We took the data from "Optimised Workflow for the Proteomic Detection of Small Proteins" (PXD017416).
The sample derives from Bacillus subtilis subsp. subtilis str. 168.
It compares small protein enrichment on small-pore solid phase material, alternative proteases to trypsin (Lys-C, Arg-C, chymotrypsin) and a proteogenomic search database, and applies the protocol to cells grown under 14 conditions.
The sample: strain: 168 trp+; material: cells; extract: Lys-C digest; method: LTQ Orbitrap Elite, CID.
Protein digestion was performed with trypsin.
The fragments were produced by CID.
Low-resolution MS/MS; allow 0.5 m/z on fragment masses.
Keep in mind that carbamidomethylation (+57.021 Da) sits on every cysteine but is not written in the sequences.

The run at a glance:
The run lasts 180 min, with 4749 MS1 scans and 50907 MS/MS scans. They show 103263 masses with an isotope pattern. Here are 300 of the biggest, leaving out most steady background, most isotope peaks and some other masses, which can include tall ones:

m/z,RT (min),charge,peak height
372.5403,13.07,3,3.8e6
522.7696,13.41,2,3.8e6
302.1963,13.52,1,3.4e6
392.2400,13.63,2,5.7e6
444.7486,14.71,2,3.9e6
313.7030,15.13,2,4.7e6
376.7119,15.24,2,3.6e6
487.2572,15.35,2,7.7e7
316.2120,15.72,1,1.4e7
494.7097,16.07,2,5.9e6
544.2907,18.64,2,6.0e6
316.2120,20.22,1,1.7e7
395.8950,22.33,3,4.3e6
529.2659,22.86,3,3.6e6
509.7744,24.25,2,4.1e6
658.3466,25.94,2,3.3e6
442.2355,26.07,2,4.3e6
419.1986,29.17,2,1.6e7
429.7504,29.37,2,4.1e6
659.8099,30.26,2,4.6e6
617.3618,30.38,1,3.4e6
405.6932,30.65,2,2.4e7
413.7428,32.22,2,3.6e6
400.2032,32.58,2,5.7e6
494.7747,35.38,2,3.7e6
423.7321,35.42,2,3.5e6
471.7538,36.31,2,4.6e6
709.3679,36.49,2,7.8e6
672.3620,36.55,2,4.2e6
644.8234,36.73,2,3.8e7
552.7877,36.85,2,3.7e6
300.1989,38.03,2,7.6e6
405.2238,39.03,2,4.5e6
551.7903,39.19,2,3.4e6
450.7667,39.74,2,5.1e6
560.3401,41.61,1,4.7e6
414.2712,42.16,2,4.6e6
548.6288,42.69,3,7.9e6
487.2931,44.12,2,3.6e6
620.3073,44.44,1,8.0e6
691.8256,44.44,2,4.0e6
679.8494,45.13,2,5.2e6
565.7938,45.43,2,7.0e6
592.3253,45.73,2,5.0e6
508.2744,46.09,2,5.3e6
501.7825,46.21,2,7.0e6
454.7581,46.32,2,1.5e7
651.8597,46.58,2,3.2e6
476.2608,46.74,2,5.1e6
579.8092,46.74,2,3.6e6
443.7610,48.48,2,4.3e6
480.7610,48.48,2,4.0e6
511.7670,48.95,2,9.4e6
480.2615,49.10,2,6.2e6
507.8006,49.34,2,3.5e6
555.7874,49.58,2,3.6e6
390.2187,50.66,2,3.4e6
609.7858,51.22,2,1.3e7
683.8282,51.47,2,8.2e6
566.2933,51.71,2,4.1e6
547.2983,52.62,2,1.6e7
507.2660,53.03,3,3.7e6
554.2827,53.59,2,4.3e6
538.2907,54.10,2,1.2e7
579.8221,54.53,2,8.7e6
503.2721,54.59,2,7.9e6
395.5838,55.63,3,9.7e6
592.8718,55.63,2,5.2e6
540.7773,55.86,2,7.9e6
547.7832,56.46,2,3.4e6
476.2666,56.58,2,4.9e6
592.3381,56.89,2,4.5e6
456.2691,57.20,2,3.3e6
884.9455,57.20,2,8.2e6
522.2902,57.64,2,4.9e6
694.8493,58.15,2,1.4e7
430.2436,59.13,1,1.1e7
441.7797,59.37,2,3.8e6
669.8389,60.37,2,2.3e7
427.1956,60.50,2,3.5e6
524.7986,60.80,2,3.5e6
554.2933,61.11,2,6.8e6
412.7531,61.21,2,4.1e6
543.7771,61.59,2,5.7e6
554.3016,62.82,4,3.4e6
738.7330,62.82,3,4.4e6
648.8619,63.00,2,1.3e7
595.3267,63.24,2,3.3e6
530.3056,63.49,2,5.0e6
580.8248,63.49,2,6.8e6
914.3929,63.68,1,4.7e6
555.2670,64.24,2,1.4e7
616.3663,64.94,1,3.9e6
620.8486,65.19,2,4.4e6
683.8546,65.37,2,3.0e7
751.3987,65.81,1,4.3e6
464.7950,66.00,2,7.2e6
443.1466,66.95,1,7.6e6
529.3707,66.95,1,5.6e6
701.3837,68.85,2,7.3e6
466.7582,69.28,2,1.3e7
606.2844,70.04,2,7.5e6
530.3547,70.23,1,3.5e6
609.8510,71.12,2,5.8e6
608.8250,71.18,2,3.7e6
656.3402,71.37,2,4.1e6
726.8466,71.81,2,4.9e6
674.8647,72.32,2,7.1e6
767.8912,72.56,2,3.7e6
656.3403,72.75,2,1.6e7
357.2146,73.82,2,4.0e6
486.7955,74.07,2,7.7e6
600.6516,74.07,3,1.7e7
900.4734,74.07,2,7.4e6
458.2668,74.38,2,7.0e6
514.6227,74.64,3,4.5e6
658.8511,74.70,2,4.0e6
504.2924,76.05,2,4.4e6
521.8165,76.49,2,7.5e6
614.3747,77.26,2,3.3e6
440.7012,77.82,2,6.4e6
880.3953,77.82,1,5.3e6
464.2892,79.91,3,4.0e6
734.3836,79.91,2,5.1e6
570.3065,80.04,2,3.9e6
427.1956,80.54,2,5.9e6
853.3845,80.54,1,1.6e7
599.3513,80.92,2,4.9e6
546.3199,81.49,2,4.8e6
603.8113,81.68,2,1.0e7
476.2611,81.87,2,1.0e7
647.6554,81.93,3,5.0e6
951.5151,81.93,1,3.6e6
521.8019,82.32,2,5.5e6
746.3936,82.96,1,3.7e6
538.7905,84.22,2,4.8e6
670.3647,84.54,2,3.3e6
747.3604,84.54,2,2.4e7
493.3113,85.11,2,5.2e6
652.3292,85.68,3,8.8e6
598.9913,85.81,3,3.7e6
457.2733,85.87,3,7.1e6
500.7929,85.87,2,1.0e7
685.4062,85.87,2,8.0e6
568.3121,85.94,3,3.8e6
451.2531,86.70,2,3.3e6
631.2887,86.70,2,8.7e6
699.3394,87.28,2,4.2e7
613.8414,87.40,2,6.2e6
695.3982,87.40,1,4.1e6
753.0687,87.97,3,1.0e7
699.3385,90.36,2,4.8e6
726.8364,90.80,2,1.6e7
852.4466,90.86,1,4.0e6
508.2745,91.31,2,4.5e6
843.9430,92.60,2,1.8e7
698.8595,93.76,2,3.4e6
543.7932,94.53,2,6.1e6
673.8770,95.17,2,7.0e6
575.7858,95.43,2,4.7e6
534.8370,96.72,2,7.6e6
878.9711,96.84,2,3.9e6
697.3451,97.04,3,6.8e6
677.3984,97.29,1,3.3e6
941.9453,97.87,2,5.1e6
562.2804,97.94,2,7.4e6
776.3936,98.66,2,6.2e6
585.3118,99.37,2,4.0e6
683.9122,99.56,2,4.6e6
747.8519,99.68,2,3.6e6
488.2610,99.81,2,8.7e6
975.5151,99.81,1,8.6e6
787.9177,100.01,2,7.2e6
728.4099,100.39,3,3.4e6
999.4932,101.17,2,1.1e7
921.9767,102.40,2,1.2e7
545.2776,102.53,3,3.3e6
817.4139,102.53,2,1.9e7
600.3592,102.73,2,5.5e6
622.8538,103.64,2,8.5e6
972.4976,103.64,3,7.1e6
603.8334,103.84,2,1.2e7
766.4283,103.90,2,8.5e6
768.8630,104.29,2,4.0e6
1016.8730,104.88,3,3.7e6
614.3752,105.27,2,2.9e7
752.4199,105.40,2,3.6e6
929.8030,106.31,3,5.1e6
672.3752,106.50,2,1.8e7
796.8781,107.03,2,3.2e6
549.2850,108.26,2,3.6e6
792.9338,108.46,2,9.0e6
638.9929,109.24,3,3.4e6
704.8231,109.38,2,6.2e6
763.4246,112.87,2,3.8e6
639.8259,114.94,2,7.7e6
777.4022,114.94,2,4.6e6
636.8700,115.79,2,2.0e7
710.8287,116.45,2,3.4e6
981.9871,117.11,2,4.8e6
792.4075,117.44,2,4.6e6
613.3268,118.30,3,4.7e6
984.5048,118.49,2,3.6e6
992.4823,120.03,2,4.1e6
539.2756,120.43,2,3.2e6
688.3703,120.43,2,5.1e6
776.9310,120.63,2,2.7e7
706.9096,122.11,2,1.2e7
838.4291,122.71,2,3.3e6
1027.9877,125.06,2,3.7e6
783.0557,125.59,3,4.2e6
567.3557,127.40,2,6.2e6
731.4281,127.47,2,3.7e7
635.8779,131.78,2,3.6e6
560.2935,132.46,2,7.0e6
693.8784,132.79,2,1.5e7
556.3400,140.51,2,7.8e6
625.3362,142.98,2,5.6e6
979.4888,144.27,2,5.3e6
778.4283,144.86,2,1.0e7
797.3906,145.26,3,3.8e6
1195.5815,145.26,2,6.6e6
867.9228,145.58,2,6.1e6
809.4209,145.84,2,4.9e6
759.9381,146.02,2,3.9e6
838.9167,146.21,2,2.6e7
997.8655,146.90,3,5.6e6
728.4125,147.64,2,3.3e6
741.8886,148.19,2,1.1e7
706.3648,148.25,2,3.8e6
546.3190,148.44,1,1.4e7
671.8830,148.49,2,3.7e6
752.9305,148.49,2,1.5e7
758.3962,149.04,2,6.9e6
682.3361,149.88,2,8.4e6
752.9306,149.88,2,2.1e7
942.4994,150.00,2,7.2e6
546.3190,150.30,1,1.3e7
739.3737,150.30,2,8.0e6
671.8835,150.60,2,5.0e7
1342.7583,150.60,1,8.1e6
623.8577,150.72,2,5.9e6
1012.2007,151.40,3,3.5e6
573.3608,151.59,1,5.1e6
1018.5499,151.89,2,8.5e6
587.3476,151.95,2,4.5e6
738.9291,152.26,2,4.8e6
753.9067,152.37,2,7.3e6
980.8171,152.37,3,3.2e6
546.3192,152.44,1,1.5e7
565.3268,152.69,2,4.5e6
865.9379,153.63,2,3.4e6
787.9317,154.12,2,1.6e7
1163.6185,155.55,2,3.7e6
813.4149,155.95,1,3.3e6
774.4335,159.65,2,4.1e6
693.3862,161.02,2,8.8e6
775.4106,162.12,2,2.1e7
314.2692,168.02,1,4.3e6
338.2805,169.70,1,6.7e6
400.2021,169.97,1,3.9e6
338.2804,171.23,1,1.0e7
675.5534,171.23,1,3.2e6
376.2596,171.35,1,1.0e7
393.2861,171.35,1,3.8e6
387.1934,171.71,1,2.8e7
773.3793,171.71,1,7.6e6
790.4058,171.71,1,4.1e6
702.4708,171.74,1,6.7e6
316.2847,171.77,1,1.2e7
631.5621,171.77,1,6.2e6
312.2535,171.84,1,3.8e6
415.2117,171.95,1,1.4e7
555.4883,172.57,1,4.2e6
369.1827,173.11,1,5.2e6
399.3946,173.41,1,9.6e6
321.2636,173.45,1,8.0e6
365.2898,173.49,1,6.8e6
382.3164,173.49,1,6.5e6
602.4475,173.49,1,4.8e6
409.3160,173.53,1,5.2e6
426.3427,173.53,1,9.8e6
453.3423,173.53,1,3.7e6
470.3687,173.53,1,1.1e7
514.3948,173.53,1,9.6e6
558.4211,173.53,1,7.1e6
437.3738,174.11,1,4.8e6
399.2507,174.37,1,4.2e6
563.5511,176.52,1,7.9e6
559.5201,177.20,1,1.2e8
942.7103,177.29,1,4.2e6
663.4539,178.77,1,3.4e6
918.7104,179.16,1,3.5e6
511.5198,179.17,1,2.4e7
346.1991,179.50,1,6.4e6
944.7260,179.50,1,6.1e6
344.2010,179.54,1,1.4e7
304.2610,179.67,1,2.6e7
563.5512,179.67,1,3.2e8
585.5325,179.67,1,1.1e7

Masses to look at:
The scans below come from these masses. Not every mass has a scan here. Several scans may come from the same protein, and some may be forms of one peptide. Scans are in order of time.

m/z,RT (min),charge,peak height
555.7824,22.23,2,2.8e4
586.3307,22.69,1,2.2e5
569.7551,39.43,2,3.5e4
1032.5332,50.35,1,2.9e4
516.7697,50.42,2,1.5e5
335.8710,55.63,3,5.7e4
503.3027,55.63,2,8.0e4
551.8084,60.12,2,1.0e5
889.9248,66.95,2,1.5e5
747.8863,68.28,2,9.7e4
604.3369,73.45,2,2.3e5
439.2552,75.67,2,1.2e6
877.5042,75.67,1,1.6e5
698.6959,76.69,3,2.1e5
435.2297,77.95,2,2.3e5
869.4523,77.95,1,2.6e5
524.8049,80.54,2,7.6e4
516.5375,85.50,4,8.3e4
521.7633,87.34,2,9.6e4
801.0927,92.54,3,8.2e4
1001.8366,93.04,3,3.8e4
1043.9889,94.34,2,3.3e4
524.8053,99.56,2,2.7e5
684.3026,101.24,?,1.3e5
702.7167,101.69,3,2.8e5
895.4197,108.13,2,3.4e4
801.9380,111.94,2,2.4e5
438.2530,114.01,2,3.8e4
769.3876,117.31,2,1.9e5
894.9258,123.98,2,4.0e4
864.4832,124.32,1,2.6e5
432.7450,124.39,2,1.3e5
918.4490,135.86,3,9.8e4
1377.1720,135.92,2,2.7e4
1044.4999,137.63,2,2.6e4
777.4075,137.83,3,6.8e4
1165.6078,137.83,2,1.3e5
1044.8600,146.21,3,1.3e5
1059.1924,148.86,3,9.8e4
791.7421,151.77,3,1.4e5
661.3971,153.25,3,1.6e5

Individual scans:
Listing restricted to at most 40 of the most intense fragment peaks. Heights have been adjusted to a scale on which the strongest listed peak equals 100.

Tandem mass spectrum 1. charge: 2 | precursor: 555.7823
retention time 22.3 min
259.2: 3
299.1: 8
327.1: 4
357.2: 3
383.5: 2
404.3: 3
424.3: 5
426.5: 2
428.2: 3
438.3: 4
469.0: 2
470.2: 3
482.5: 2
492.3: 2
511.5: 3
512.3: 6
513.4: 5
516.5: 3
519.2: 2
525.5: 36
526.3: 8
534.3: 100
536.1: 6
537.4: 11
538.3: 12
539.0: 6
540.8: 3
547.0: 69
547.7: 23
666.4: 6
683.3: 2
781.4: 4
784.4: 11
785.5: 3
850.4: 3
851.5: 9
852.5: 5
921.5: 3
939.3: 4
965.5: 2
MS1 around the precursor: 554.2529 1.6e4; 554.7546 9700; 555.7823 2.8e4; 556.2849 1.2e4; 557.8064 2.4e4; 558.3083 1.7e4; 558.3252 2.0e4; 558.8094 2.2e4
Putative peptide: YYTK[+43.0058]DIHK 40% / YYTKDIHK[+43.0058] 15%
Protein: Polyamine aminopropyltransferase (speE, P70998), if the peptide is right
Ions assigned for the first candidate: 299.1 is a2, 327.1 is b2, 428.2 is b3, 512.3 is y4, 547.0 is precursor-H2O^2, 547.7 is precursor-NH3^2, 666.4 is y5-NH3, 683.3 is y5, 784.4 is y6, 785.5 is y6 M+1

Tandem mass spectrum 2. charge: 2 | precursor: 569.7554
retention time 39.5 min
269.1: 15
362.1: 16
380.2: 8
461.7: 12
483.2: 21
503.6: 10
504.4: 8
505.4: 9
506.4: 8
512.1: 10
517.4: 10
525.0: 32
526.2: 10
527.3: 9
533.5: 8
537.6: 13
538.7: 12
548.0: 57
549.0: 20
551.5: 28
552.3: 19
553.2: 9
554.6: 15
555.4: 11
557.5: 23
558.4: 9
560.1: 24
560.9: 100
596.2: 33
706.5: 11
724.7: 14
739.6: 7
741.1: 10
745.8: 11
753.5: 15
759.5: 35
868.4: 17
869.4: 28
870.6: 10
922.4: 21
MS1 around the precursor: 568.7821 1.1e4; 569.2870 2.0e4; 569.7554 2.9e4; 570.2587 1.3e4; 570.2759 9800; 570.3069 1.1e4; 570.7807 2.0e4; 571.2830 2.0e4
Putative peptide: DTYYAYNTK 99%
Protein: Uncharacterized protein YvyF (yvyF, P39807)
Ions assigned: 362.1 is y3 or b3-H2O, 461.7 is y7^2, 525.0 is y4, 526.2 is y4 M+1, 560.9 is precursor-H2O^2, 596.2 is y5, 759.5 is y6, 922.4 is y7

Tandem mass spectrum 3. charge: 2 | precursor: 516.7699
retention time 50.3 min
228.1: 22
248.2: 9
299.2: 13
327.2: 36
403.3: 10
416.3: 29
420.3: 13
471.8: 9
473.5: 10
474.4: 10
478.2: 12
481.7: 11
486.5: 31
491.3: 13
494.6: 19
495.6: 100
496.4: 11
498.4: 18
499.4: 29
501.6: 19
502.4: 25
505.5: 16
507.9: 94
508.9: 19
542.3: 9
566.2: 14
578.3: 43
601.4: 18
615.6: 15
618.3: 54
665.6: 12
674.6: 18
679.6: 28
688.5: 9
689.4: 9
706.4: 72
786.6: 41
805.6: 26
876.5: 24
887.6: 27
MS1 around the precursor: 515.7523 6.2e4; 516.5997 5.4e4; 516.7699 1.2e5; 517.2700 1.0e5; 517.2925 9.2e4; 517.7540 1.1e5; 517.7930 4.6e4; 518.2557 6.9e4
Putative peptide: [+43.0058]-LAVQSADSAK 85%
Protein: Methyl-accepting chemotaxis protein McpB (mcpB, P39215) (or a close relative)
Ions assigned: 228.1 is b2, 299.2 is a3, 327.2 is b3, 403.3 is y8^2 or y4-NH3, 420.3 is y4, 491.3 is y5, 507.9 is precursor-H2O^2, 542.3 is b5, 578.3 is y6, 706.4 is y7, 805.6 is y8, 876.5 is y9

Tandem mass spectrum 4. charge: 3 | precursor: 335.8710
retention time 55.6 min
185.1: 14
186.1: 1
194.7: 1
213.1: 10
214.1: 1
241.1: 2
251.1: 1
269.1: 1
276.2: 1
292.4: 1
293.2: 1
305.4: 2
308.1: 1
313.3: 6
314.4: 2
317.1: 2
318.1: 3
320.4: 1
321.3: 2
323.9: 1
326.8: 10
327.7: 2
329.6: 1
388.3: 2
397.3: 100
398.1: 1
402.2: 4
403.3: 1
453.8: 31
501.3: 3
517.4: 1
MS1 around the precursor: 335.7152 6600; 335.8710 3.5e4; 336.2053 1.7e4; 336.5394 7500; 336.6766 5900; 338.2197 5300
Putative peptide: VLFEELKK 99%
Protein: D-alanine--D-alanyl carrier protein ligase (dltA, P39581)
Ions assigned: 185.1 is a2, 213.1 is b2, 397.3 is y6^2, 453.8 is y7^2

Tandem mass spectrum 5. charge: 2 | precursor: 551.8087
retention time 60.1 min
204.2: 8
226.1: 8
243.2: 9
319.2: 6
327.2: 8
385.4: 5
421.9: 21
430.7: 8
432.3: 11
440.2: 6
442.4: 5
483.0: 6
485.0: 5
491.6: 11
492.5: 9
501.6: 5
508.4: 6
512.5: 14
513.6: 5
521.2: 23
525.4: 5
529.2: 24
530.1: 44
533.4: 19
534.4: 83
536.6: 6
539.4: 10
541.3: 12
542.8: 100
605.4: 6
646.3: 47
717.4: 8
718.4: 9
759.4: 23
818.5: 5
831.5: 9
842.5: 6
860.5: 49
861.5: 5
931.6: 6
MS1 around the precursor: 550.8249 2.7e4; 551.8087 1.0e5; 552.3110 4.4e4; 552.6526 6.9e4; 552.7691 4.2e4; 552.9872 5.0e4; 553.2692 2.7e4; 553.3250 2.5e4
Putative peptide: [+43.0058]-KATLVDIDGK 80% / K[+43.0058]ATLVDIDGK 10%
Protein: Polyamine aminopropyltransferase (speE, P70998)
Ions assigned for the first candidate: 204.2 is y2, 226.1 is b2-NH3, 243.2 is b2, 319.2 is y3, 327.2 is b3-NH3, 421.9 is y8-H2O^2, 430.7 is y8^2, 432.3 is y4, 440.2 is b4-NH3, 539.4 is b5-NH3, 542.8 is precursor-H2O^2, 646.3 is y6, 759.4 is y7, 842.5 is y8-H2O, 860.5 is y8, 861.5 is y8 M+1, 931.6 is y9

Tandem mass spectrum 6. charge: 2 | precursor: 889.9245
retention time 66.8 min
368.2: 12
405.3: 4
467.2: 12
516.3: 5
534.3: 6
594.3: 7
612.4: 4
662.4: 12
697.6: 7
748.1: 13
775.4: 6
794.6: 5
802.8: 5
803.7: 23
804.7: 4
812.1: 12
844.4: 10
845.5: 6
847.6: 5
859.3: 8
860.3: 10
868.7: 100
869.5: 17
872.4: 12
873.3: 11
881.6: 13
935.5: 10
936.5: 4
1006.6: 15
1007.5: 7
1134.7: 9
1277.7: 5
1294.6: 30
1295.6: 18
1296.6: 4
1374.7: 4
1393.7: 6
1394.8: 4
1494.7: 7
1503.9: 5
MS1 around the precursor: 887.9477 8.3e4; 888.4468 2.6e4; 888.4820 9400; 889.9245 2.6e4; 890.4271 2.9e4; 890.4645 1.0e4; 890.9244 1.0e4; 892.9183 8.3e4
Putative peptide: [+43.0058]-LQTVCQACIKEEEK 85%
Protein: Uncharacterized protein YvyF (yvyF, P39807)
Ions assigned: 368.2 is b3-H2O, 405.3 is y3, 467.2 is b4-H2O, 516.3 is y4-H2O, 534.3 is y4, 662.4 is y5, 697.6 is y11^2, 748.1 is y12^2, 775.4 is y6, 812.1 is y13^2, 844.4 is b7, 845.5 is b7 M+1, 935.5 is y7, 936.5 is y7 M+1, 1006.6 is y8, 1007.5 is y8 M+1, 1134.7 is y9, 1277.7 is y10-NH3, 1294.6 is y10, 1295.6 is y10 M+1, 1374.7 is b11, 1393.7 is y11, 1394.8 is y11 M+1, 1494.7 is y12, 1503.9 is b12

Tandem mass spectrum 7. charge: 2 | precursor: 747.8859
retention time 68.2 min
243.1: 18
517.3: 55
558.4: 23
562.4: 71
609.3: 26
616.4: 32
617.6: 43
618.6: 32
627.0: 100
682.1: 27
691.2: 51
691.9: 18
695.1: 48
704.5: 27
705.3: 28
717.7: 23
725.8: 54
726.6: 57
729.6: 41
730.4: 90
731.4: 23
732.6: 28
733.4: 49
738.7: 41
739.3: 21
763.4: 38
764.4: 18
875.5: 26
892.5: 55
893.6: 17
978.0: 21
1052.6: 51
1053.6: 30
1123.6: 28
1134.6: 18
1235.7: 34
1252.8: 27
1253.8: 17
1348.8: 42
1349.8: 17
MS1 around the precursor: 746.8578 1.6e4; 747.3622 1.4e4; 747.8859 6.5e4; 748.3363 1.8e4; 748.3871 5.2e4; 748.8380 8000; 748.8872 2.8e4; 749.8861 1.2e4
Putative peptide: IEEACEFVRTLK 99%
Protein: 5'-nucleotidase YutF (yutF, O32125)
Ions assigned: 243.1 is b2, 517.3 is y4, 562.4 is y9^2, 616.4 is y5, 627.0 is y10^2, 691.2 is y11^2, 738.7 is precursor-H2O^2, 763.4 is y6, 764.4 is y6 M+1, 875.5 is y7-NH3, 892.5 is y7, 893.6 is y7 M+1, 1052.6 is y8, 1053.6 is y8 M+1, 1123.6 is y9, 1134.6 is b9, 1235.7 is b10, 1252.8 is y10, 1253.8 is y10 M+1, 1348.8 is b11, 1349.8 is b11 M+1

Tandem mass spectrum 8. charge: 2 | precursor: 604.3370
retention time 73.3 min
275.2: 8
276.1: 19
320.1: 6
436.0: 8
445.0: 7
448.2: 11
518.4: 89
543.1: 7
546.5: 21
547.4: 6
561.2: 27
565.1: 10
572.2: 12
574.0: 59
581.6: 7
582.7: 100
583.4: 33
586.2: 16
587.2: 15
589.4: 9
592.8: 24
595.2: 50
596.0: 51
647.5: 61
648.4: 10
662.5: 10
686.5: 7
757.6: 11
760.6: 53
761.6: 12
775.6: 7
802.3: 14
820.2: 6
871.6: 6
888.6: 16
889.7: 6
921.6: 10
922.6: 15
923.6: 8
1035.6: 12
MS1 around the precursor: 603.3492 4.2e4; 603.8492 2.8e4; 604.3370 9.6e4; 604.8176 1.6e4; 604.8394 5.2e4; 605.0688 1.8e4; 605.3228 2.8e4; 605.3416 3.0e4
Putative peptide: [+43.0058]-EFQLTSAIKK 85%
Protein: D-alanine--D-alanyl carrier protein ligase (dltA, P39581)
Ions assigned: 275.2 is y2, 320.1 is b2, 436.0 is y8-H2O^2, 445.0 is y8^2, 448.2 is b3, 518.4 is y9^2, 546.5 is y5, 547.4 is y5 M+1, 561.2 is b4, 595.2 is precursor-H2O^2, 647.5 is y6, 648.4 is y6 M+1, 662.5 is b5, 760.6 is y7, 761.6 is y7 M+1, 871.6 is y8-NH3, 888.6 is y8, 889.7 is y8 M+1, 1035.6 is y9

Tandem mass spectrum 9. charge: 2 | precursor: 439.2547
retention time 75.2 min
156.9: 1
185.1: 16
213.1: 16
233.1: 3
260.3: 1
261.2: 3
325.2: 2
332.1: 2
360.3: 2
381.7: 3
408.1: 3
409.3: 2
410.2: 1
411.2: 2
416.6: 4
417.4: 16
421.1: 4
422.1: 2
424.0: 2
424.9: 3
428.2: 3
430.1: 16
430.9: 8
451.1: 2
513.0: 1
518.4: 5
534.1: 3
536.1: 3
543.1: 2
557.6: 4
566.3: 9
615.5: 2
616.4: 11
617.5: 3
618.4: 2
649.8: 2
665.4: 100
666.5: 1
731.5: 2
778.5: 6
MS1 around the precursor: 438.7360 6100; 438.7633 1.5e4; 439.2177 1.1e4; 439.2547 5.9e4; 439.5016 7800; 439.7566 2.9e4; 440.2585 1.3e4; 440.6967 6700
Putative peptide: VLFEELK 98%
Protein: D-alanine--D-alanyl carrier protein ligase (dltA, P39581)
Ions assigned: 185.1 is a2, 213.1 is b2, 260.3 is y2, 430.1 is precursor-H2O^2, 518.4 is y4, 618.4 is b5, 665.4 is y5, 666.5 is y5 M+1, 778.5 is y6

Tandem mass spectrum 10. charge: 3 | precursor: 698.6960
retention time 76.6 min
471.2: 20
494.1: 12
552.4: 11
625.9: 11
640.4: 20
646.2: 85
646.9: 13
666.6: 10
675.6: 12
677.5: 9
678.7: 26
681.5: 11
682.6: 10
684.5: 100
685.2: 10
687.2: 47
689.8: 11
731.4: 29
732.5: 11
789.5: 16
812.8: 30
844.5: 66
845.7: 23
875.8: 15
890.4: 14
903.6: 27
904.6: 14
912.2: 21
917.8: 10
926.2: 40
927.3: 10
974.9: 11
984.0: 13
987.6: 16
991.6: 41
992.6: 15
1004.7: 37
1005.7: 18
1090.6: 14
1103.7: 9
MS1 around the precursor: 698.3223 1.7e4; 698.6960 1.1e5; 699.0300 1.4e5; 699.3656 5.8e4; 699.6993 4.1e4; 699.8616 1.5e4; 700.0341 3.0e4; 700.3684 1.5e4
Putative peptide: [+43.0058]-DRGVPYLFVTNNSSRTPK 80%
Protein: 5'-nucleotidase YutF (yutF, O32125), if the peptide is right
Ions assigned: 471.2 is b4, 552.4 is y10^2, 625.9 is y11^2, 646.2 is y17^3, 675.6 is y6, 731.4 is b6, 732.5 is b6 M+1, 789.5 is y7, 812.8 is y14^2, 844.5 is b7, 845.7 is b7 M+1, 875.8 is b15^2, 890.4 is y16^2, 903.6 is y8, 904.6 is y8 M+1, 926.2 is b16^2, 974.9 is b17^2, 987.6 is y9-NH3, 991.6 is b8, 992.6 is b8 M+1, 1004.7 is y9, 1005.7 is y9 M+1, 1090.6 is b9, 1103.7 is y10

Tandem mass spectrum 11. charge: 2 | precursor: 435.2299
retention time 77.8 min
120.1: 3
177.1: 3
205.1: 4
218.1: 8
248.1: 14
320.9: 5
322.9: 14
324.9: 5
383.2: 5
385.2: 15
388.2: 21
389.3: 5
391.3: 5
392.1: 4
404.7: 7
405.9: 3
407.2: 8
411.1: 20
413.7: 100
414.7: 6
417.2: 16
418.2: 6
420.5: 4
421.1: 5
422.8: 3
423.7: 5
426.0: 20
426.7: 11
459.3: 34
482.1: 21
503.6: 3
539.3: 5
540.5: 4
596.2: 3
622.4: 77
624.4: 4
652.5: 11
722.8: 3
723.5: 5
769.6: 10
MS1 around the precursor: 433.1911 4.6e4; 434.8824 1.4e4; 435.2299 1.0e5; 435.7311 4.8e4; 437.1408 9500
Putative peptide: [+43.0058]-GFYAGIAK 90%
Protein: Polyamine aminopropyltransferase (speE, P70998)
Ions assigned: 120.1 is imm. F, 218.1 is y2, 248.1 is b2, 383.2 is a3, 385.2 is y7^2, 388.2 is y4, 389.3 is y4 M+1, 411.1 is b3, 426.0 is precursor-H2O^2, 459.3 is y5, 482.1 is b4, 539.3 is b5, 622.4 is y6, 652.5 is b6, 723.5 is b7, 769.6 is y7

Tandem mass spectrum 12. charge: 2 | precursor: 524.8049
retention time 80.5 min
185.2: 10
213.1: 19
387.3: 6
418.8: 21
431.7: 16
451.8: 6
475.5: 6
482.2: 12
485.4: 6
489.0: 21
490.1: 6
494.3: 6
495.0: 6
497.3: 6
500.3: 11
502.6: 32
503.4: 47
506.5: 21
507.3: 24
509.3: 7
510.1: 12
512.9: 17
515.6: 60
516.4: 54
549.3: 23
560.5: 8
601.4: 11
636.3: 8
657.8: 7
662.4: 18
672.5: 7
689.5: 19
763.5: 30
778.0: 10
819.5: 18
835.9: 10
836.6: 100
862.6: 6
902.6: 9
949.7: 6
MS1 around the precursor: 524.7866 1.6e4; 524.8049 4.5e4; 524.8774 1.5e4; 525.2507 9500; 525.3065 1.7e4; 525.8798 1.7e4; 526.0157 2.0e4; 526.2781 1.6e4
Against scan 4, this peptide measures about 43.00 Da heavier. Shared peaks include that scan's b2. Shifted by that mass, divided by the ion's charge: scan 4's y6^2 to 418.8, y7^2 to 475.5.
Putative peptide: VLFEELK[+43.0058]K 90%
Protein: D-alanine--D-alanyl carrier protein ligase (dltA, P39581)
Ions assigned: 185.2 is a2, 213.1 is b2, 418.8 is y6^2, 451.8 is b7^2, 475.5 is y7^2, 515.6 is precursor-H2O^2, 560.5 is y4, 672.5 is y5-NH3, 689.5 is y5, 819.5 is y6-NH3, 836.6 is y6, 902.6 is b7, 949.7 is y7

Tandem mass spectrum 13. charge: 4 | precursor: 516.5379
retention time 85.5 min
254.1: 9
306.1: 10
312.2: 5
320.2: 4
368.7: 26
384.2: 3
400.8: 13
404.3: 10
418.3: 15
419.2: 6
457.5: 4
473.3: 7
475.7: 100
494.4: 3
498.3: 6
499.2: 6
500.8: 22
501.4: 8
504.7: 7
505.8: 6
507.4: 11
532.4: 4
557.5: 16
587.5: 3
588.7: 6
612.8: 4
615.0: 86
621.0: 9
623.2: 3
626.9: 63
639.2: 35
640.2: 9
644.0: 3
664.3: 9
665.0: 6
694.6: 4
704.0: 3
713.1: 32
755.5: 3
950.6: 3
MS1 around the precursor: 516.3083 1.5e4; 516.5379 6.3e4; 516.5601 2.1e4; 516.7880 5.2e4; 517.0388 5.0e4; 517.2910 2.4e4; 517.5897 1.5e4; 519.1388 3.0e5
Putative peptide: AGHPYIPVDLSIPSERIAK 90%
Protein: D-alanine--D-alanyl carrier protein ligase (dltA, P39581)
Ions assigned: 320.2 is b6^2, 368.7 is b7^2, 400.8 is y7^2, 404.3 is y11-H2O^3, 418.3 is b8^2, 457.5 is y8^2, 475.7 is b9^2 or y13^3, 500.8 is y9^2, 532.4 is b10^2, 557.5 is y10^2, 615.0 is y11^2, 639.2 is b6, 640.2 is b6 M+1, 664.3 is y12^2, 704.0 is y13-H2O^2, 713.1 is y13^2

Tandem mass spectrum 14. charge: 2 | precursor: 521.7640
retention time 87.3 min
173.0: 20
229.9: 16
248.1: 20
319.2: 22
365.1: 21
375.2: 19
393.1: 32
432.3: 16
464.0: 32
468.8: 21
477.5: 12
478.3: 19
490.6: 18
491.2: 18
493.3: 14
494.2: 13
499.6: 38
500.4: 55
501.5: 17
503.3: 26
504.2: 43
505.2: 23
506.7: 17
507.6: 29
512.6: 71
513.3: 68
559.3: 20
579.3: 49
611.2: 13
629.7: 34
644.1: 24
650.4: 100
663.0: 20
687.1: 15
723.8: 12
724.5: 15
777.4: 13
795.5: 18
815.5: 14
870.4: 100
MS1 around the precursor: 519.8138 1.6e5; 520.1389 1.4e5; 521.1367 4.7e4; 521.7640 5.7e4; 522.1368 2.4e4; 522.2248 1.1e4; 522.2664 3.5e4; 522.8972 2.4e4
Putative peptide: [+43.0058]-EGYAFIATK 85%
Protein: Methyl-accepting chemotaxis protein McpB (mcpB, P39215)
Ions assigned: 173.0 is b1, 229.9 is b2, 248.1 is y2, 319.2 is y3, 365.1 is a3, 375.2 is b3-H2O, 393.1 is b3, 432.3 is y4, 464.0 is b4, 512.6 is precursor-H2O^2, 579.3 is y5, 611.2 is b5, 650.4 is y6, 777.4 is b7-H2O, 795.5 is y7-H2O or b7, 870.4 is y8

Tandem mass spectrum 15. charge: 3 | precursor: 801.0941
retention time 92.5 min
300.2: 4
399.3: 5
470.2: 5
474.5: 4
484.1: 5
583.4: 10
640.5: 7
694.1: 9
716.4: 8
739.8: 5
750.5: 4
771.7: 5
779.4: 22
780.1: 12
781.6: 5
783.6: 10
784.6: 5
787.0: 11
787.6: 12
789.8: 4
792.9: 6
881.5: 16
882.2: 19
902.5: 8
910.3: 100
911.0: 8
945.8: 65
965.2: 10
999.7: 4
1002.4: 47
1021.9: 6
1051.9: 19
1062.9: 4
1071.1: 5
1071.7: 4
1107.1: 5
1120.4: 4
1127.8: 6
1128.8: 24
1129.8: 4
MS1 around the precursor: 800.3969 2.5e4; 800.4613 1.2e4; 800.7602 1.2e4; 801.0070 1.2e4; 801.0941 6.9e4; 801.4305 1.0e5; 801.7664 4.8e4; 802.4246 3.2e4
Putative peptide: GEIVIAGPSVSRGYLGEPELTEK 99%
Protein: D-alanine--D-alanyl carrier protein ligase (dltA, P39581)
Ions assigned: 300.2 is b3, 399.3 is b4, 583.4 is b6, 640.5 is b7, 694.1 is b14^2, 716.4 is y6, 750.5 is b15^2, 779.4 is b16^2, 789.8 is y14^2, 881.5 is y16^2, 902.5 is y8, 910.3 is y17^2, 945.8 is y18^2, 1002.4 is y19^2, 1051.9 is y20^2

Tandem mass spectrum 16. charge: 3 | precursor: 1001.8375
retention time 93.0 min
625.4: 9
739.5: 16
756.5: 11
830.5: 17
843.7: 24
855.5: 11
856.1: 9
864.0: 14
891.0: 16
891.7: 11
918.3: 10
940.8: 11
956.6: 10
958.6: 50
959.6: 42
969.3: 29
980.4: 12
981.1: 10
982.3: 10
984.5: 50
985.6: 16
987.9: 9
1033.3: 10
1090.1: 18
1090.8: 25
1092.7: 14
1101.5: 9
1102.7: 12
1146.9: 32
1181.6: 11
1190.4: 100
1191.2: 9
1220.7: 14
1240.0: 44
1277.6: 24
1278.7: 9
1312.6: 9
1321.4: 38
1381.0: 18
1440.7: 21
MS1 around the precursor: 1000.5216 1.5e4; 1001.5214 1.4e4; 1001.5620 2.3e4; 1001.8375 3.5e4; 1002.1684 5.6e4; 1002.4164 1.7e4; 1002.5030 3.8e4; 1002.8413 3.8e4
Putative peptide: FSQYVSINQGVARIYGGADNGTYVQAPK 99%
Protein: Methyl-accepting chemotaxis protein McpB (mcpB, P39215)
Ions assigned: 625.4 is b5, 864.0 is b15^2, 891.0 is y17^2, 940.8 is y18^2, 956.6 is b18^2, 969.3 is y19^2, 1033.3 is y20^2, 1090.1 is y21^2, 1092.7 is y10, 1146.9 is y22^2, 1190.4 is y23^2, 1220.7 is y12, 1240.0 is y24^2, 1277.6 is y13, 1278.7 is y13 M+1, 1321.4 is y25^2, 1381.0 is b26^2, 1440.7 is y14

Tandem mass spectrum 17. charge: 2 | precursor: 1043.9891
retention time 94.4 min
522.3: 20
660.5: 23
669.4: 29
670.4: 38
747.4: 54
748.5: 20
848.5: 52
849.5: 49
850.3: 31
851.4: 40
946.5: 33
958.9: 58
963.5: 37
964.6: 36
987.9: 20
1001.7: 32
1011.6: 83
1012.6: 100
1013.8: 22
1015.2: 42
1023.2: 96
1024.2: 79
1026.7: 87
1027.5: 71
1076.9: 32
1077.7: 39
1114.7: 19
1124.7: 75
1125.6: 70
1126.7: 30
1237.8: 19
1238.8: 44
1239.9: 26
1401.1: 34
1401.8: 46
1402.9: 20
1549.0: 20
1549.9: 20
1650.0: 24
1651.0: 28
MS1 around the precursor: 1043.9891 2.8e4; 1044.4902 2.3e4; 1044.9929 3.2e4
Putative peptide: [+43.0058]-EHETFYIIYTSGSTGNPK 25%
Protein: D-alanine--D-alanyl carrier protein ligase (dltA, P39581), if the peptide is right
Ions assigned: 522.3 is b4-H2O, 660.5 is y7, 669.4 is b5-H2O, 747.4 is y8, 748.5 is y8 M+1, 848.5 is y9, 963.5 is b7, 1011.6 is y10, 1124.7 is y11, 1237.8 is y12

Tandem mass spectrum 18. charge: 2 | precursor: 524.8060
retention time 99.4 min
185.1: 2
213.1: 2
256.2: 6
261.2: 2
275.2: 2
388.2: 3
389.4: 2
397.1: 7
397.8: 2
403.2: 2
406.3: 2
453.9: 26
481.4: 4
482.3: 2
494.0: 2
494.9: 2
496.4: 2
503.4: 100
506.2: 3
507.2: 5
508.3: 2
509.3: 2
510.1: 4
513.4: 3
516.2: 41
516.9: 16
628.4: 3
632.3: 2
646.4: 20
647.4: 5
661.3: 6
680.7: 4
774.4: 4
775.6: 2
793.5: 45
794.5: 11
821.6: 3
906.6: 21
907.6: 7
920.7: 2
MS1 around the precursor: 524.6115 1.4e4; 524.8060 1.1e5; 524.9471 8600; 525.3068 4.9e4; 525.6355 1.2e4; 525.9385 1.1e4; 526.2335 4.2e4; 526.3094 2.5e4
Putative peptide: [+43.0058]-VLFEELKK 85%
Protein: D-alanine--D-alanyl carrier protein ligase (dltA, P39581)
Ions assigned: 256.2 is b2, 275.2 is y2, 403.2 is b3, 453.9 is y7^2, 516.2 is precursor-H2O^2, 628.4 is y5-H2O, 646.4 is y5, 647.4 is y5 M+1, 661.3 is b5, 774.4 is b6, 793.5 is y6, 794.5 is y6 M+1, 906.6 is y7, 907.6 is y7 M+1

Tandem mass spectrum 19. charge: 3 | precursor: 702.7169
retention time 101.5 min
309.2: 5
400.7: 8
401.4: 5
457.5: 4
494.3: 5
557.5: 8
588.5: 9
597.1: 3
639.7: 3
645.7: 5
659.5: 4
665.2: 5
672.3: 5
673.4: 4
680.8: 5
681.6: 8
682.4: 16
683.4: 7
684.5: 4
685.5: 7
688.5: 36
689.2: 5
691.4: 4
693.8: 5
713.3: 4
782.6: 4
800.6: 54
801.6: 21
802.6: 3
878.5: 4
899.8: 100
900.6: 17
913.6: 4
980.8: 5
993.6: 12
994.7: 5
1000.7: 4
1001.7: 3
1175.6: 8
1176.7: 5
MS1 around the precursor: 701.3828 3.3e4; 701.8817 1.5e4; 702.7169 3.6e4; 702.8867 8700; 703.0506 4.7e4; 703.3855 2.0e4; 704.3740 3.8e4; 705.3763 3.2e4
Putative peptide: [+43.0058]-AGHPYIPVDLSIPSERIAK 35%
Protein: D-alanine--D-alanyl carrier protein ligase (dltA, P39581), if the peptide is right
Ions assigned: 309.2 is b3, 400.7 is y7^2, 457.5 is y8^2, 557.5 is y10^2, 588.5 is b11-H2O^2, 682.4 is b6, 683.4 is b6 M+1, 685.5 is y6-H2O, 713.3 is y13^2, 782.6 is y7-H2O, 800.6 is y7, 801.6 is y7 M+1, 878.5 is b8, 899.8 is y16^2, 913.6 is y8, 980.8 is b18^2, 993.6 is b9, 994.7 is b9 M+1, 1000.7 is y9, 1001.7 is y9 M+1, 1175.6 is b11-H2O, 1176.7 is b11-H2O M+1

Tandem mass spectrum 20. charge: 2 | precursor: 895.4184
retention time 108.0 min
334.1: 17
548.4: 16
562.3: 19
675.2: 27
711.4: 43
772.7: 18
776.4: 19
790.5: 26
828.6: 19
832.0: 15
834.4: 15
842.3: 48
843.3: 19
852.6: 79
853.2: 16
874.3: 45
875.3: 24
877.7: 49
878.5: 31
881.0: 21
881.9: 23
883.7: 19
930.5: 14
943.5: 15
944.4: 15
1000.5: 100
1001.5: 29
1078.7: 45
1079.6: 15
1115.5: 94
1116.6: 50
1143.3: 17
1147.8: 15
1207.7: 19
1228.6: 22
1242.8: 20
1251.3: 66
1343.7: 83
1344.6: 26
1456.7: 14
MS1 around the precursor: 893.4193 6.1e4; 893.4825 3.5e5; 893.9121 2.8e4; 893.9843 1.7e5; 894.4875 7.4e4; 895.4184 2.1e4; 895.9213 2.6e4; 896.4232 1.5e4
Putative peptide: GYLIDLDGTMYNGTEK 99%
Protein: 5'-nucleotidase YutF (yutF, O32125)
Ions assigned: 334.1 is b3, 548.4 is y5, 562.3 is b5, 675.2 is b6, 711.4 is y6, 776.4 is y14-H2O^2, 790.5 is b7, 842.3 is y7, 843.3 is y7 M+1, 930.5 is b9-H2O, 943.5 is y8, 1000.5 is y9, 1001.5 is y9 M+1, 1115.5 is y10, 1116.6 is y10 M+1, 1228.6 is y11, 1242.8 is b11, 1343.7 is y12, 1344.6 is y12 M+1, 1456.7 is y13

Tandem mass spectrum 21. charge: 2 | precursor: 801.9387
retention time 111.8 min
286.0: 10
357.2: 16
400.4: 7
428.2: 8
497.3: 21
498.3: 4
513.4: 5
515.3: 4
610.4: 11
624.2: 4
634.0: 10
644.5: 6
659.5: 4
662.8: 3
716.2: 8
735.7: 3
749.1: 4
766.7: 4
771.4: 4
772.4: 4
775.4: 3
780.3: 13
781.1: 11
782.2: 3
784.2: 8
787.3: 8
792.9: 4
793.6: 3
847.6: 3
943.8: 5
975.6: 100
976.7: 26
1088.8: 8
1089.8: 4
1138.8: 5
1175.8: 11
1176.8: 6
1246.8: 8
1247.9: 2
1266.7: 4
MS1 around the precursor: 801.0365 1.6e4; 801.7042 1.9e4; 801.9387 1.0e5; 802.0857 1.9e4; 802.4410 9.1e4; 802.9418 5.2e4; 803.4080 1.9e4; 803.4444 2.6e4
Putative peptide: [+43.0058]-ELAASLPAYMIPRK 90%
Protein: D-alanine--D-alanyl carrier protein ligase (dltA, P39581)
Ions assigned: 286.0 is b2, 357.2 is b3, 400.4 is y3, 428.2 is b4, 497.3 is b5-H2O, 513.4 is y4, 515.3 is b5, 610.4 is b6-H2O, 644.5 is y5, 659.5 is y12^2, 716.2 is y13^2, 975.6 is y8, 976.7 is y8 M+1, 1088.8 is y9, 1089.8 is y9 M+1, 1175.8 is y10, 1176.8 is y10 M+1, 1246.8 is y11, 1247.9 is y11 M+1

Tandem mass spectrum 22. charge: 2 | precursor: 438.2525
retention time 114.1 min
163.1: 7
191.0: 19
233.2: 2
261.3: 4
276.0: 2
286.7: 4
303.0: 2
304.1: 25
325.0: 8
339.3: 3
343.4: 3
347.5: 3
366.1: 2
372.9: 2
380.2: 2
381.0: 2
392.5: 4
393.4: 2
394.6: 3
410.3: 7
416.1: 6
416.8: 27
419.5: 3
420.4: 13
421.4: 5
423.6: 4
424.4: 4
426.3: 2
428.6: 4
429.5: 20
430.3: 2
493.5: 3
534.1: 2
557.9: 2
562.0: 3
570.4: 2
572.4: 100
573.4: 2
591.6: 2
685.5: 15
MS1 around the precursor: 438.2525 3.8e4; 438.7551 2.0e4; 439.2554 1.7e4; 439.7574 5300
Putative peptide: no reliable match

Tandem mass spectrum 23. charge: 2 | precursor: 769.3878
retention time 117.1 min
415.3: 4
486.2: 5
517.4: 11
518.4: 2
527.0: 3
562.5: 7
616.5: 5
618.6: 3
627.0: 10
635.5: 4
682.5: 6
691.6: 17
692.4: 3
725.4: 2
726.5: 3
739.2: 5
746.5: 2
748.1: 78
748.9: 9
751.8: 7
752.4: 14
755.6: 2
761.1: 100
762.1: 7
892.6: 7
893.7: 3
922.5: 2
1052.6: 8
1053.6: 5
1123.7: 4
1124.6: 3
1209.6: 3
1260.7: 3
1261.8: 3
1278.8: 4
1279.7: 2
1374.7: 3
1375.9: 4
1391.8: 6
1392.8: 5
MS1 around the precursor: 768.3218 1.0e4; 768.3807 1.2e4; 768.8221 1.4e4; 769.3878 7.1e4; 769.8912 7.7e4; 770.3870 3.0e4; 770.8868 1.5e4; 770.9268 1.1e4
Against scan 7, the neutral mass is about 43.00 Da heavier. Shared peaks include scan 7's y4, y5, y7, y8, y9, y9^2, y10^2 and y11^2. Shifted by that mass: that scan's b10 to 1278.8, b11 to 1391.8.
Putative peptide: [+43.0058]-IEEACEFVRTLK 90%
Protein: 5'-nucleotidase YutF (yutF, O32125)
Ions assigned: 415.3 is b3, 486.2 is b4, 517.4 is y4, 518.4 is y4 M+1, 527.0 is y8^2, 562.5 is y9^2, 616.5 is y5, 627.0 is y10^2, 691.6 is y11^2, 746.5 is y6-NH3, 892.6 is y7, 893.7 is y7 M+1, 922.5 is b7, 1052.6 is y8, 1053.6 is y8 M+1, 1123.7 is y9, 1260.7 is b10-H2O, 1261.8 is b10-NH3, 1278.8 is b10, 1279.7 is b10 M+1, 1374.7 is b11-NH3, 1391.8 is b11, 1392.8 is b11 M+1

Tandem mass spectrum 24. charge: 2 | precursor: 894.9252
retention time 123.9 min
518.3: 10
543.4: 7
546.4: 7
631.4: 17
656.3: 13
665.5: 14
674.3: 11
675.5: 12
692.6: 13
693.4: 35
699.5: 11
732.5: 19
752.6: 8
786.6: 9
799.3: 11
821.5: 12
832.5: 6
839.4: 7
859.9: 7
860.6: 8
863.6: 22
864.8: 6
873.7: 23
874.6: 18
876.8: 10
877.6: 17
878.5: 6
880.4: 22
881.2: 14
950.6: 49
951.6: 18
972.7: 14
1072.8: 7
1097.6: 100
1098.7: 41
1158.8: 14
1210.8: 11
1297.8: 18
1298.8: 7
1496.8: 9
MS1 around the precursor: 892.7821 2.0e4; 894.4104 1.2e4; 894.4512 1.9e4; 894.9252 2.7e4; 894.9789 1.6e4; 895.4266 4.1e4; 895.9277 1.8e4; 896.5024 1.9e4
Putative peptide: ESFQSIFSMTNEIAGK 99%
Protein: Methyl-accepting chemotaxis protein McpB (mcpB, P39215)
Ions assigned: 631.4 is y6, 674.3 is b6-H2O, 675.5 is b6-NH3, 692.6 is b6, 732.5 is y7, 821.5 is b7-H2O, 839.4 is b7, 863.6 is y8, 864.8 is y8 M+1, 950.6 is y9, 951.6 is y9 M+1, 1097.6 is y10, 1098.7 is y10 M+1, 1210.8 is y11, 1297.8 is y12, 1298.8 is y12 M+1, 1496.8 is b13-H2O

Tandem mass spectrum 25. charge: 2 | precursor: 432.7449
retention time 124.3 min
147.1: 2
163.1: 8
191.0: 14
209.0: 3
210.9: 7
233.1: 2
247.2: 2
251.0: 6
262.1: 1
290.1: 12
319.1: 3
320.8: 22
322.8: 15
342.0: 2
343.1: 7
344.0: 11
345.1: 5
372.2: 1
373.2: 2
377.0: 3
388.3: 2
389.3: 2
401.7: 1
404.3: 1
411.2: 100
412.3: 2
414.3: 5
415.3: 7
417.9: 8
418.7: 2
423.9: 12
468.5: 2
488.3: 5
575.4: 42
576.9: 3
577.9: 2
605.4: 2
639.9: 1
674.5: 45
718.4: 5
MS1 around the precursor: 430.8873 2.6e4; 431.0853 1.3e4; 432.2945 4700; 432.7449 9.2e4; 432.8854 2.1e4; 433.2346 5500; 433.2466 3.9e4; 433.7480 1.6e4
Putative peptide: [+43.0058]-FVSDLIK 85%
Protein: Polyamine aminopropyltransferase (speE, P70998)
Ions assigned: 147.1 is y1, 163.1 is a1, 191.0 is b1, 290.1 is b2, 373.2 is y3, 423.9 is precursor-H2O^2, 488.3 is y4, 575.4 is y5, 674.5 is y6, 718.4 is b6

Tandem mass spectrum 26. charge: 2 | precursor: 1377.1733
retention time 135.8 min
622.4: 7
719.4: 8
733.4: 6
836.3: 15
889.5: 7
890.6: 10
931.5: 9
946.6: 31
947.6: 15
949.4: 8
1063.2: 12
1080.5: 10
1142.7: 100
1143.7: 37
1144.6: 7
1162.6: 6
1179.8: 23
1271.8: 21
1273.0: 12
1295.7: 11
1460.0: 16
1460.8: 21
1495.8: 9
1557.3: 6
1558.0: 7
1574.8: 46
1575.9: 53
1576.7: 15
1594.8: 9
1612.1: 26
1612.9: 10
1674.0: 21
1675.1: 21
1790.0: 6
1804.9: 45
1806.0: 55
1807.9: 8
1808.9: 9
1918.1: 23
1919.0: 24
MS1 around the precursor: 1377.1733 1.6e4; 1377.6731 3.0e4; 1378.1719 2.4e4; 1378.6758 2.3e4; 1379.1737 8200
Putative peptide: SENQYDVIMVDSTEPVGPAVNLFTK 90%
Protein: Polyamine aminopropyltransferase (speE, P70998)
Ions assigned: 719.4 is b6-H2O, 836.3 is b7, 889.5 is y8, 931.5 is b8-H2O, 946.6 is y9, 947.6 is y9 M+1, 949.4 is b8, 1080.5 is b9, 1142.7 is y11, 1143.7 is y11 M+1, 1162.6 is b10-NH3, 1179.8 is b10, 1271.8 is y12, 1273.0 is y12 M+1, 1460.0 is y14, 1558.0 is y15-NH3, 1574.8 is y15, 1575.9 is y15 M+1, 1594.8 is b14-NH3, 1674.0 is y16, 1675.1 is y16 M+1, 1790.0 is b16-H2O, 1804.9 is y17, 1806.0 is y17 M+1, 1807.9 is b16, 1808.9 is b16 M+1, 1918.1 is y18, 1919.0 is y18 M+1

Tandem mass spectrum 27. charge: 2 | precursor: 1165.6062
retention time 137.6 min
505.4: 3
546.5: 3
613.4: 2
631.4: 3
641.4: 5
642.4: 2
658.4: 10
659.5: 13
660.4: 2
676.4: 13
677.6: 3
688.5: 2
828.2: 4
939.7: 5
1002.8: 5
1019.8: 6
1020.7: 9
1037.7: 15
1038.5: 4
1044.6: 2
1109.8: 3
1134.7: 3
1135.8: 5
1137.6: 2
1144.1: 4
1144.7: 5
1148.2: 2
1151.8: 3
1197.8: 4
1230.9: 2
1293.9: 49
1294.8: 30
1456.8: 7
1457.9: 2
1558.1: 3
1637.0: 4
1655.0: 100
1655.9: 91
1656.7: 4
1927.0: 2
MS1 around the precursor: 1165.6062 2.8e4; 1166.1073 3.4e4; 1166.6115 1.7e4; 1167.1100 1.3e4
Putative peptide: LYTANIPTYPSGLWTFTIGSK 90%
Protein: Polyamine aminopropyltransferase (speE, P70998)
Ions assigned: 505.4 is y5, 658.4 is b6-H2O, 659.5 is b6-NH3, 660.4 is b6-NH3 M+1, 676.4 is b6, 677.6 is b6 M+1, 828.2 is y15^2, 939.7 is y8, 1019.8 is b9-H2O, 1020.7 is b9-NH3, 1037.7 is b9, 1038.5 is b9 M+1, 1109.8 is y10, 1134.7 is b10, 1293.9 is y12, 1294.8 is y12 M+1, 1456.8 is y13, 1457.9 is y13 M+1, 1558.1 is y14, 1637.0 is y15-H2O, 1655.0 is y15, 1655.9 is y15 M+1, 1927.0 is b17

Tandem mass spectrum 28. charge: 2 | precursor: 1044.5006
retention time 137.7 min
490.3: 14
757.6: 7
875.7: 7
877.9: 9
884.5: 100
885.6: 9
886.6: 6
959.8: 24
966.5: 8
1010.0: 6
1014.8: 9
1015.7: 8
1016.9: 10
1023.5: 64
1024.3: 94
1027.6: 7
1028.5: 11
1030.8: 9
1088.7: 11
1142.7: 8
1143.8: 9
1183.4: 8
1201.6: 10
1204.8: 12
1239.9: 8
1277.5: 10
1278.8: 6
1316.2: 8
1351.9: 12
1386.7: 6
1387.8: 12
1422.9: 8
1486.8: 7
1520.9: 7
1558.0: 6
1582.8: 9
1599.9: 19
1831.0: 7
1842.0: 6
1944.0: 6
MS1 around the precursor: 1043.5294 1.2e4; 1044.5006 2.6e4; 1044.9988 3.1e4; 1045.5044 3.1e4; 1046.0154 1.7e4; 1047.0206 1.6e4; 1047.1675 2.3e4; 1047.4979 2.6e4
Putative peptide: no reliable match

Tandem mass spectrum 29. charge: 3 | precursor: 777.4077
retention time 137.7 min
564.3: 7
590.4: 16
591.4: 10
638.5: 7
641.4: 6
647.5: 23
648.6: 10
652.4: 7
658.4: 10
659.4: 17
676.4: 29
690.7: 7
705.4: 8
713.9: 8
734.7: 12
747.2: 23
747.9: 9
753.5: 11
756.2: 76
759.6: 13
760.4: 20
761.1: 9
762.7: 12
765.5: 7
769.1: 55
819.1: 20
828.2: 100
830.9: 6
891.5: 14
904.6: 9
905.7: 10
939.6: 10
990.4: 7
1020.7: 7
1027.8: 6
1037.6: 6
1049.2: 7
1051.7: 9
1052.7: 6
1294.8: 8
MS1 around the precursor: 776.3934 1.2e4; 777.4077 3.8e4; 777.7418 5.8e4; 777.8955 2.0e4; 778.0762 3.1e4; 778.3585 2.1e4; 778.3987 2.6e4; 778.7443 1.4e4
Same neutral mass as scan 27, in a different charge state and at about the same time. Recurring here: scan 27's b6, b9, y8 and y15^2.
Putative peptide: LYTANIPTYPSGLWTFTIGSK 90%
Protein: Polyamine aminopropyltransferase (speE, P70998)
Ions assigned: 638.5 is y12-H2O^2, 647.5 is y12^2, 652.4 is y6, 658.4 is b6-H2O, 659.4 is b6-NH3, 676.4 is b6, 753.5 is y7, 819.1 is y15-H2O^2, 828.2 is y15^2, 904.6 is b16-H2O^2, 939.6 is y8, 1027.8 is y19^2, 1037.6 is b9, 1049.2 is b19^2

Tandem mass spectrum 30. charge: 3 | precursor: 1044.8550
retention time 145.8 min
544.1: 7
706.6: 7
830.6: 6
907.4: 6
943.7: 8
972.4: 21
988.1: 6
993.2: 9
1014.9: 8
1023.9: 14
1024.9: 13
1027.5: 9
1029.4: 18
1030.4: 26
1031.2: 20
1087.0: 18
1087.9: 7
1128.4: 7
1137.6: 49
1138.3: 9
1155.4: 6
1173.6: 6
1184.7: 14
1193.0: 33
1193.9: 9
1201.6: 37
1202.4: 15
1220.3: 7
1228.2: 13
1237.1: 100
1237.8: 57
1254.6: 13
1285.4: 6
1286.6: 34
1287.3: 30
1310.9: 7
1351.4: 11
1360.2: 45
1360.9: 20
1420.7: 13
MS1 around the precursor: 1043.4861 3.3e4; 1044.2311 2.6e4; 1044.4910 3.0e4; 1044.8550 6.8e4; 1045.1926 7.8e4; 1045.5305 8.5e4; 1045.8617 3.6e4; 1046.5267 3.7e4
Putative peptide: EDGIFVAQTDNPWFTPELITNVQRDVK 90%
Protein: Polyamine aminopropyltransferase (speE, P70998)
Ions assigned: 544.1 is b5-H2O, 706.6 is y12^2, 830.6 is y14^2, 972.4 is y16^2, 1029.4 is y17^2, 1087.0 is y18^2, 1137.6 is y19^2, 1138.3 is b20^2, 1173.6 is b11-NH3, 1201.6 is y20^2, 1237.1 is y21^2, 1286.6 is y22^2, 1287.3 is b12, 1360.2 is y23^2

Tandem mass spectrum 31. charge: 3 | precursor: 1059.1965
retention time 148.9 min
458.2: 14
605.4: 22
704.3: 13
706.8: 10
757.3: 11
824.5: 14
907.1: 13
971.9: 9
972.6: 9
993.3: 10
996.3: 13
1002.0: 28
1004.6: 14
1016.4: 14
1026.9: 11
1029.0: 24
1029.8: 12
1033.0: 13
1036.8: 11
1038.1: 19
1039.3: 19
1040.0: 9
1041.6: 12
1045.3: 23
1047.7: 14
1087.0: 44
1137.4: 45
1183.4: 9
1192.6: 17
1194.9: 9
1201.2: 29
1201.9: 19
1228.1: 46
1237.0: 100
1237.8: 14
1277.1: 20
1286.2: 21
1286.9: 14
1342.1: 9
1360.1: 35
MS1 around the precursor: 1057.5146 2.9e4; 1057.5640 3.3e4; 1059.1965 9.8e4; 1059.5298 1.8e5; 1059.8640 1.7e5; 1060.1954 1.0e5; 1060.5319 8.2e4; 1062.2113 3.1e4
Putative peptide: [+43.0058]-EDGIFVAQTDNPWFTPELITNVQRDVK 40%
Protein: Polyamine aminopropyltransferase (speE, P70998), if the peptide is right
Ions assigned: 458.2 is b4, 605.4 is b5, 704.3 is b6, 757.3 is y13^2 or b7-H2O, 907.1 is y23^3, 1002.0 is y26^3, 1004.6 is b9, 1029.0 is y17^2, 1087.0 is y18^2, 1137.4 is y19^2, 1201.2 is y20^2, 1237.0 is y21^2, 1286.2 is y22^2, 1360.1 is y23^2

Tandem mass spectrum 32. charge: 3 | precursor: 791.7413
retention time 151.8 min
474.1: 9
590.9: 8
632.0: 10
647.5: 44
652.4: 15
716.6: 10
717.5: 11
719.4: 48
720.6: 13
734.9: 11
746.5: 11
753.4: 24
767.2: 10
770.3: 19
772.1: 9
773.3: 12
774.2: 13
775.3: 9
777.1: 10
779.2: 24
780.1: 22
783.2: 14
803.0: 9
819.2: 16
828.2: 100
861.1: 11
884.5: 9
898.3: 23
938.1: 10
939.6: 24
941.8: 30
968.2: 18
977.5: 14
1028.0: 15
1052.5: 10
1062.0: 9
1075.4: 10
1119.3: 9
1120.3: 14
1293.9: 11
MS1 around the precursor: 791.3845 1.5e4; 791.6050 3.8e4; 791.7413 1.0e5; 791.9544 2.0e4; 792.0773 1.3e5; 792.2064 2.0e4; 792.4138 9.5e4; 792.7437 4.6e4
Relative to scan 29, this peptide measures about 43.00 Da heavier. The peaks in common include scan 29's y6, y7, y8, y12^2 and y15^2. Shifted by that mass: scan 29's b6 to 719.4.
Putative peptide: [+43.0058]-LYTANIPTYPSGLWTFTIGSK 80%
Protein: Polyamine aminopropyltransferase (speE, P70998), if the peptide is right
Ions assigned: 647.5 is y12^2, 652.4 is y6, 719.4 is b6, 720.6 is b6 M+1, 753.4 is y7, 819.2 is y15-H2O^2, 828.2 is y15^2, 884.5 is y16^2, 939.6 is y8, 941.8 is y17^2, 968.2 is y18-H2O^2, 1052.5 is y9 or a9, 1293.9 is y12

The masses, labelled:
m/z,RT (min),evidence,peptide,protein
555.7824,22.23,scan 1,YYTK[+43.0058]DIHK (only a guess),"speE, if the peptide is right"
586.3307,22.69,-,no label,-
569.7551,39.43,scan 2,DTYYAYNTK,yvyF
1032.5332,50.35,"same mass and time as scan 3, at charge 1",[+43.0058]-LAVQSADSAK,mcpB (or a close relative)
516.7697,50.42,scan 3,[+43.0058]-LAVQSADSAK,mcpB (or a close relative)
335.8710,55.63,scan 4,VLFEELKK,dltA
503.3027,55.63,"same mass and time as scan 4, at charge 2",VLFEELKK,dltA
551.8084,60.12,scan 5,[+43.0058]-KATLVDIDGK (site uncertain),speE
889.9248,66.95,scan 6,[+43.0058]-LQTVCQACIKEEEK,yvyF
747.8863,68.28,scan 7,IEEACEFVRTLK,yutF
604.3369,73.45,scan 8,[+43.0058]-EFQLTSAIKK,dltA
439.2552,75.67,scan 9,VLFEELK,dltA
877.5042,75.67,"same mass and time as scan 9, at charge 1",VLFEELK,dltA
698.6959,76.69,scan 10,[+43.0058]-DRGVPYLFVTNNSSRTPK (uncertain),"yutF, if the peptide is right"
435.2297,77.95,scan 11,[+43.0058]-GFYAGIAK,speE
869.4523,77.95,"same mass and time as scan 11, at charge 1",[+43.0058]-GFYAGIAK,speE
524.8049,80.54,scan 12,VLFEELK[+43.0058]K,dltA
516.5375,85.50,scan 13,AGHPYIPVDLSIPSERIAK,dltA
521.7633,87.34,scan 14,[+43.0058]-EGYAFIATK,mcpB
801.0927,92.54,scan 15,GEIVIAGPSVSRGYLGEPELTEK,dltA
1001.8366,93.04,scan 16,FSQYVSINQGVARIYGGADNGTYVQAPK,mcpB
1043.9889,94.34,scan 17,[+43.0058]-EHETFYIIYTSGSTGNPK (only a guess),"dltA, if the peptide is right"
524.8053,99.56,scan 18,[+43.0058]-VLFEELKK,dltA
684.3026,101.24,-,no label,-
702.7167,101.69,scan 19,[+43.0058]-AGHPYIPVDLSIPSERIAK (only a guess),"dltA, if the peptide is right"
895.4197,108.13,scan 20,GYLIDLDGTMYNGTEK,yutF
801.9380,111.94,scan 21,[+43.0058]-ELAASLPAYMIPRK,dltA
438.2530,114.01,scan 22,no label,-
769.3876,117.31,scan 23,[+43.0058]-IEEACEFVRTLK,yutF
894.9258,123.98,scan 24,ESFQSIFSMTNEIAGK,mcpB
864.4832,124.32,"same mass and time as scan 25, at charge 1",[+43.0058]-FVSDLIK,speE
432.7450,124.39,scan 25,[+43.0058]-FVSDLIK,speE
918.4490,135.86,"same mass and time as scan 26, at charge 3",SENQYDVIMVDSTEPVGPAVNLFTK,speE
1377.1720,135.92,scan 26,SENQYDVIMVDSTEPVGPAVNLFTK,speE
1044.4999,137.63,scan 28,no label,-
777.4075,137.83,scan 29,LYTANIPTYPSGLWTFTIGSK,speE
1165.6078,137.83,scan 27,LYTANIPTYPSGLWTFTIGSK,speE
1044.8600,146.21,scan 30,EDGIFVAQTDNPWFTPELITNVQRDVK,speE
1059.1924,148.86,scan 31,[+43.0058]-EDGIFVAQTDNPWFTPELITNVQRDVK (only a guess),"speE, if the peptide is right"
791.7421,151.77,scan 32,[+43.0058]-LYTANIPTYPSGLWTFTIGSK (uncertain),"speE, if the peptide is right"
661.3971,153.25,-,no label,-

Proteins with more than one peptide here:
- Scans 2 and 6: 2 peptides of Uncharacterized protein YvyF (yvyF, P39807). These scans cover residues 19-32 and 129-137 of its 139 residues.
- Scans 3, 14, 16 and 24: 4 peptides of Methyl-accepting chemotaxis protein McpB (mcpB, P39215). These scans cover residues 99-126, 201-209, 522-531 and 570-585 of its 662 residues. 1 of the peptides could also come from a close relative.
- Scans 4, 8, 9, 12, 13, 15, 18 and 21: 6 peptides of D-alanine--D-alanyl carrier protein ligase (dltA, P39581). These scans cover residues 75-93, 225-232, 345-367 and 454-477 of its 503 residues. Scans 17 and 19 may belong here too.
- Scans 5, 11, 25, 26, 27, 29 and 30: 6 peptides of Polyamine aminopropyltransferase (speE, P70998). These scans cover residues 102-111, 146-178, 182-208, 216-236 and 270-276 of its 276 residues. Scans 1, 31 and 32 may belong here too.
- Scans 7, 20 and 23: 2 peptides of 5'-nucleotidase YutF (yutF, O32125). These scans cover residues 6-33 of its 256 residues. Scan 10 may belong here too.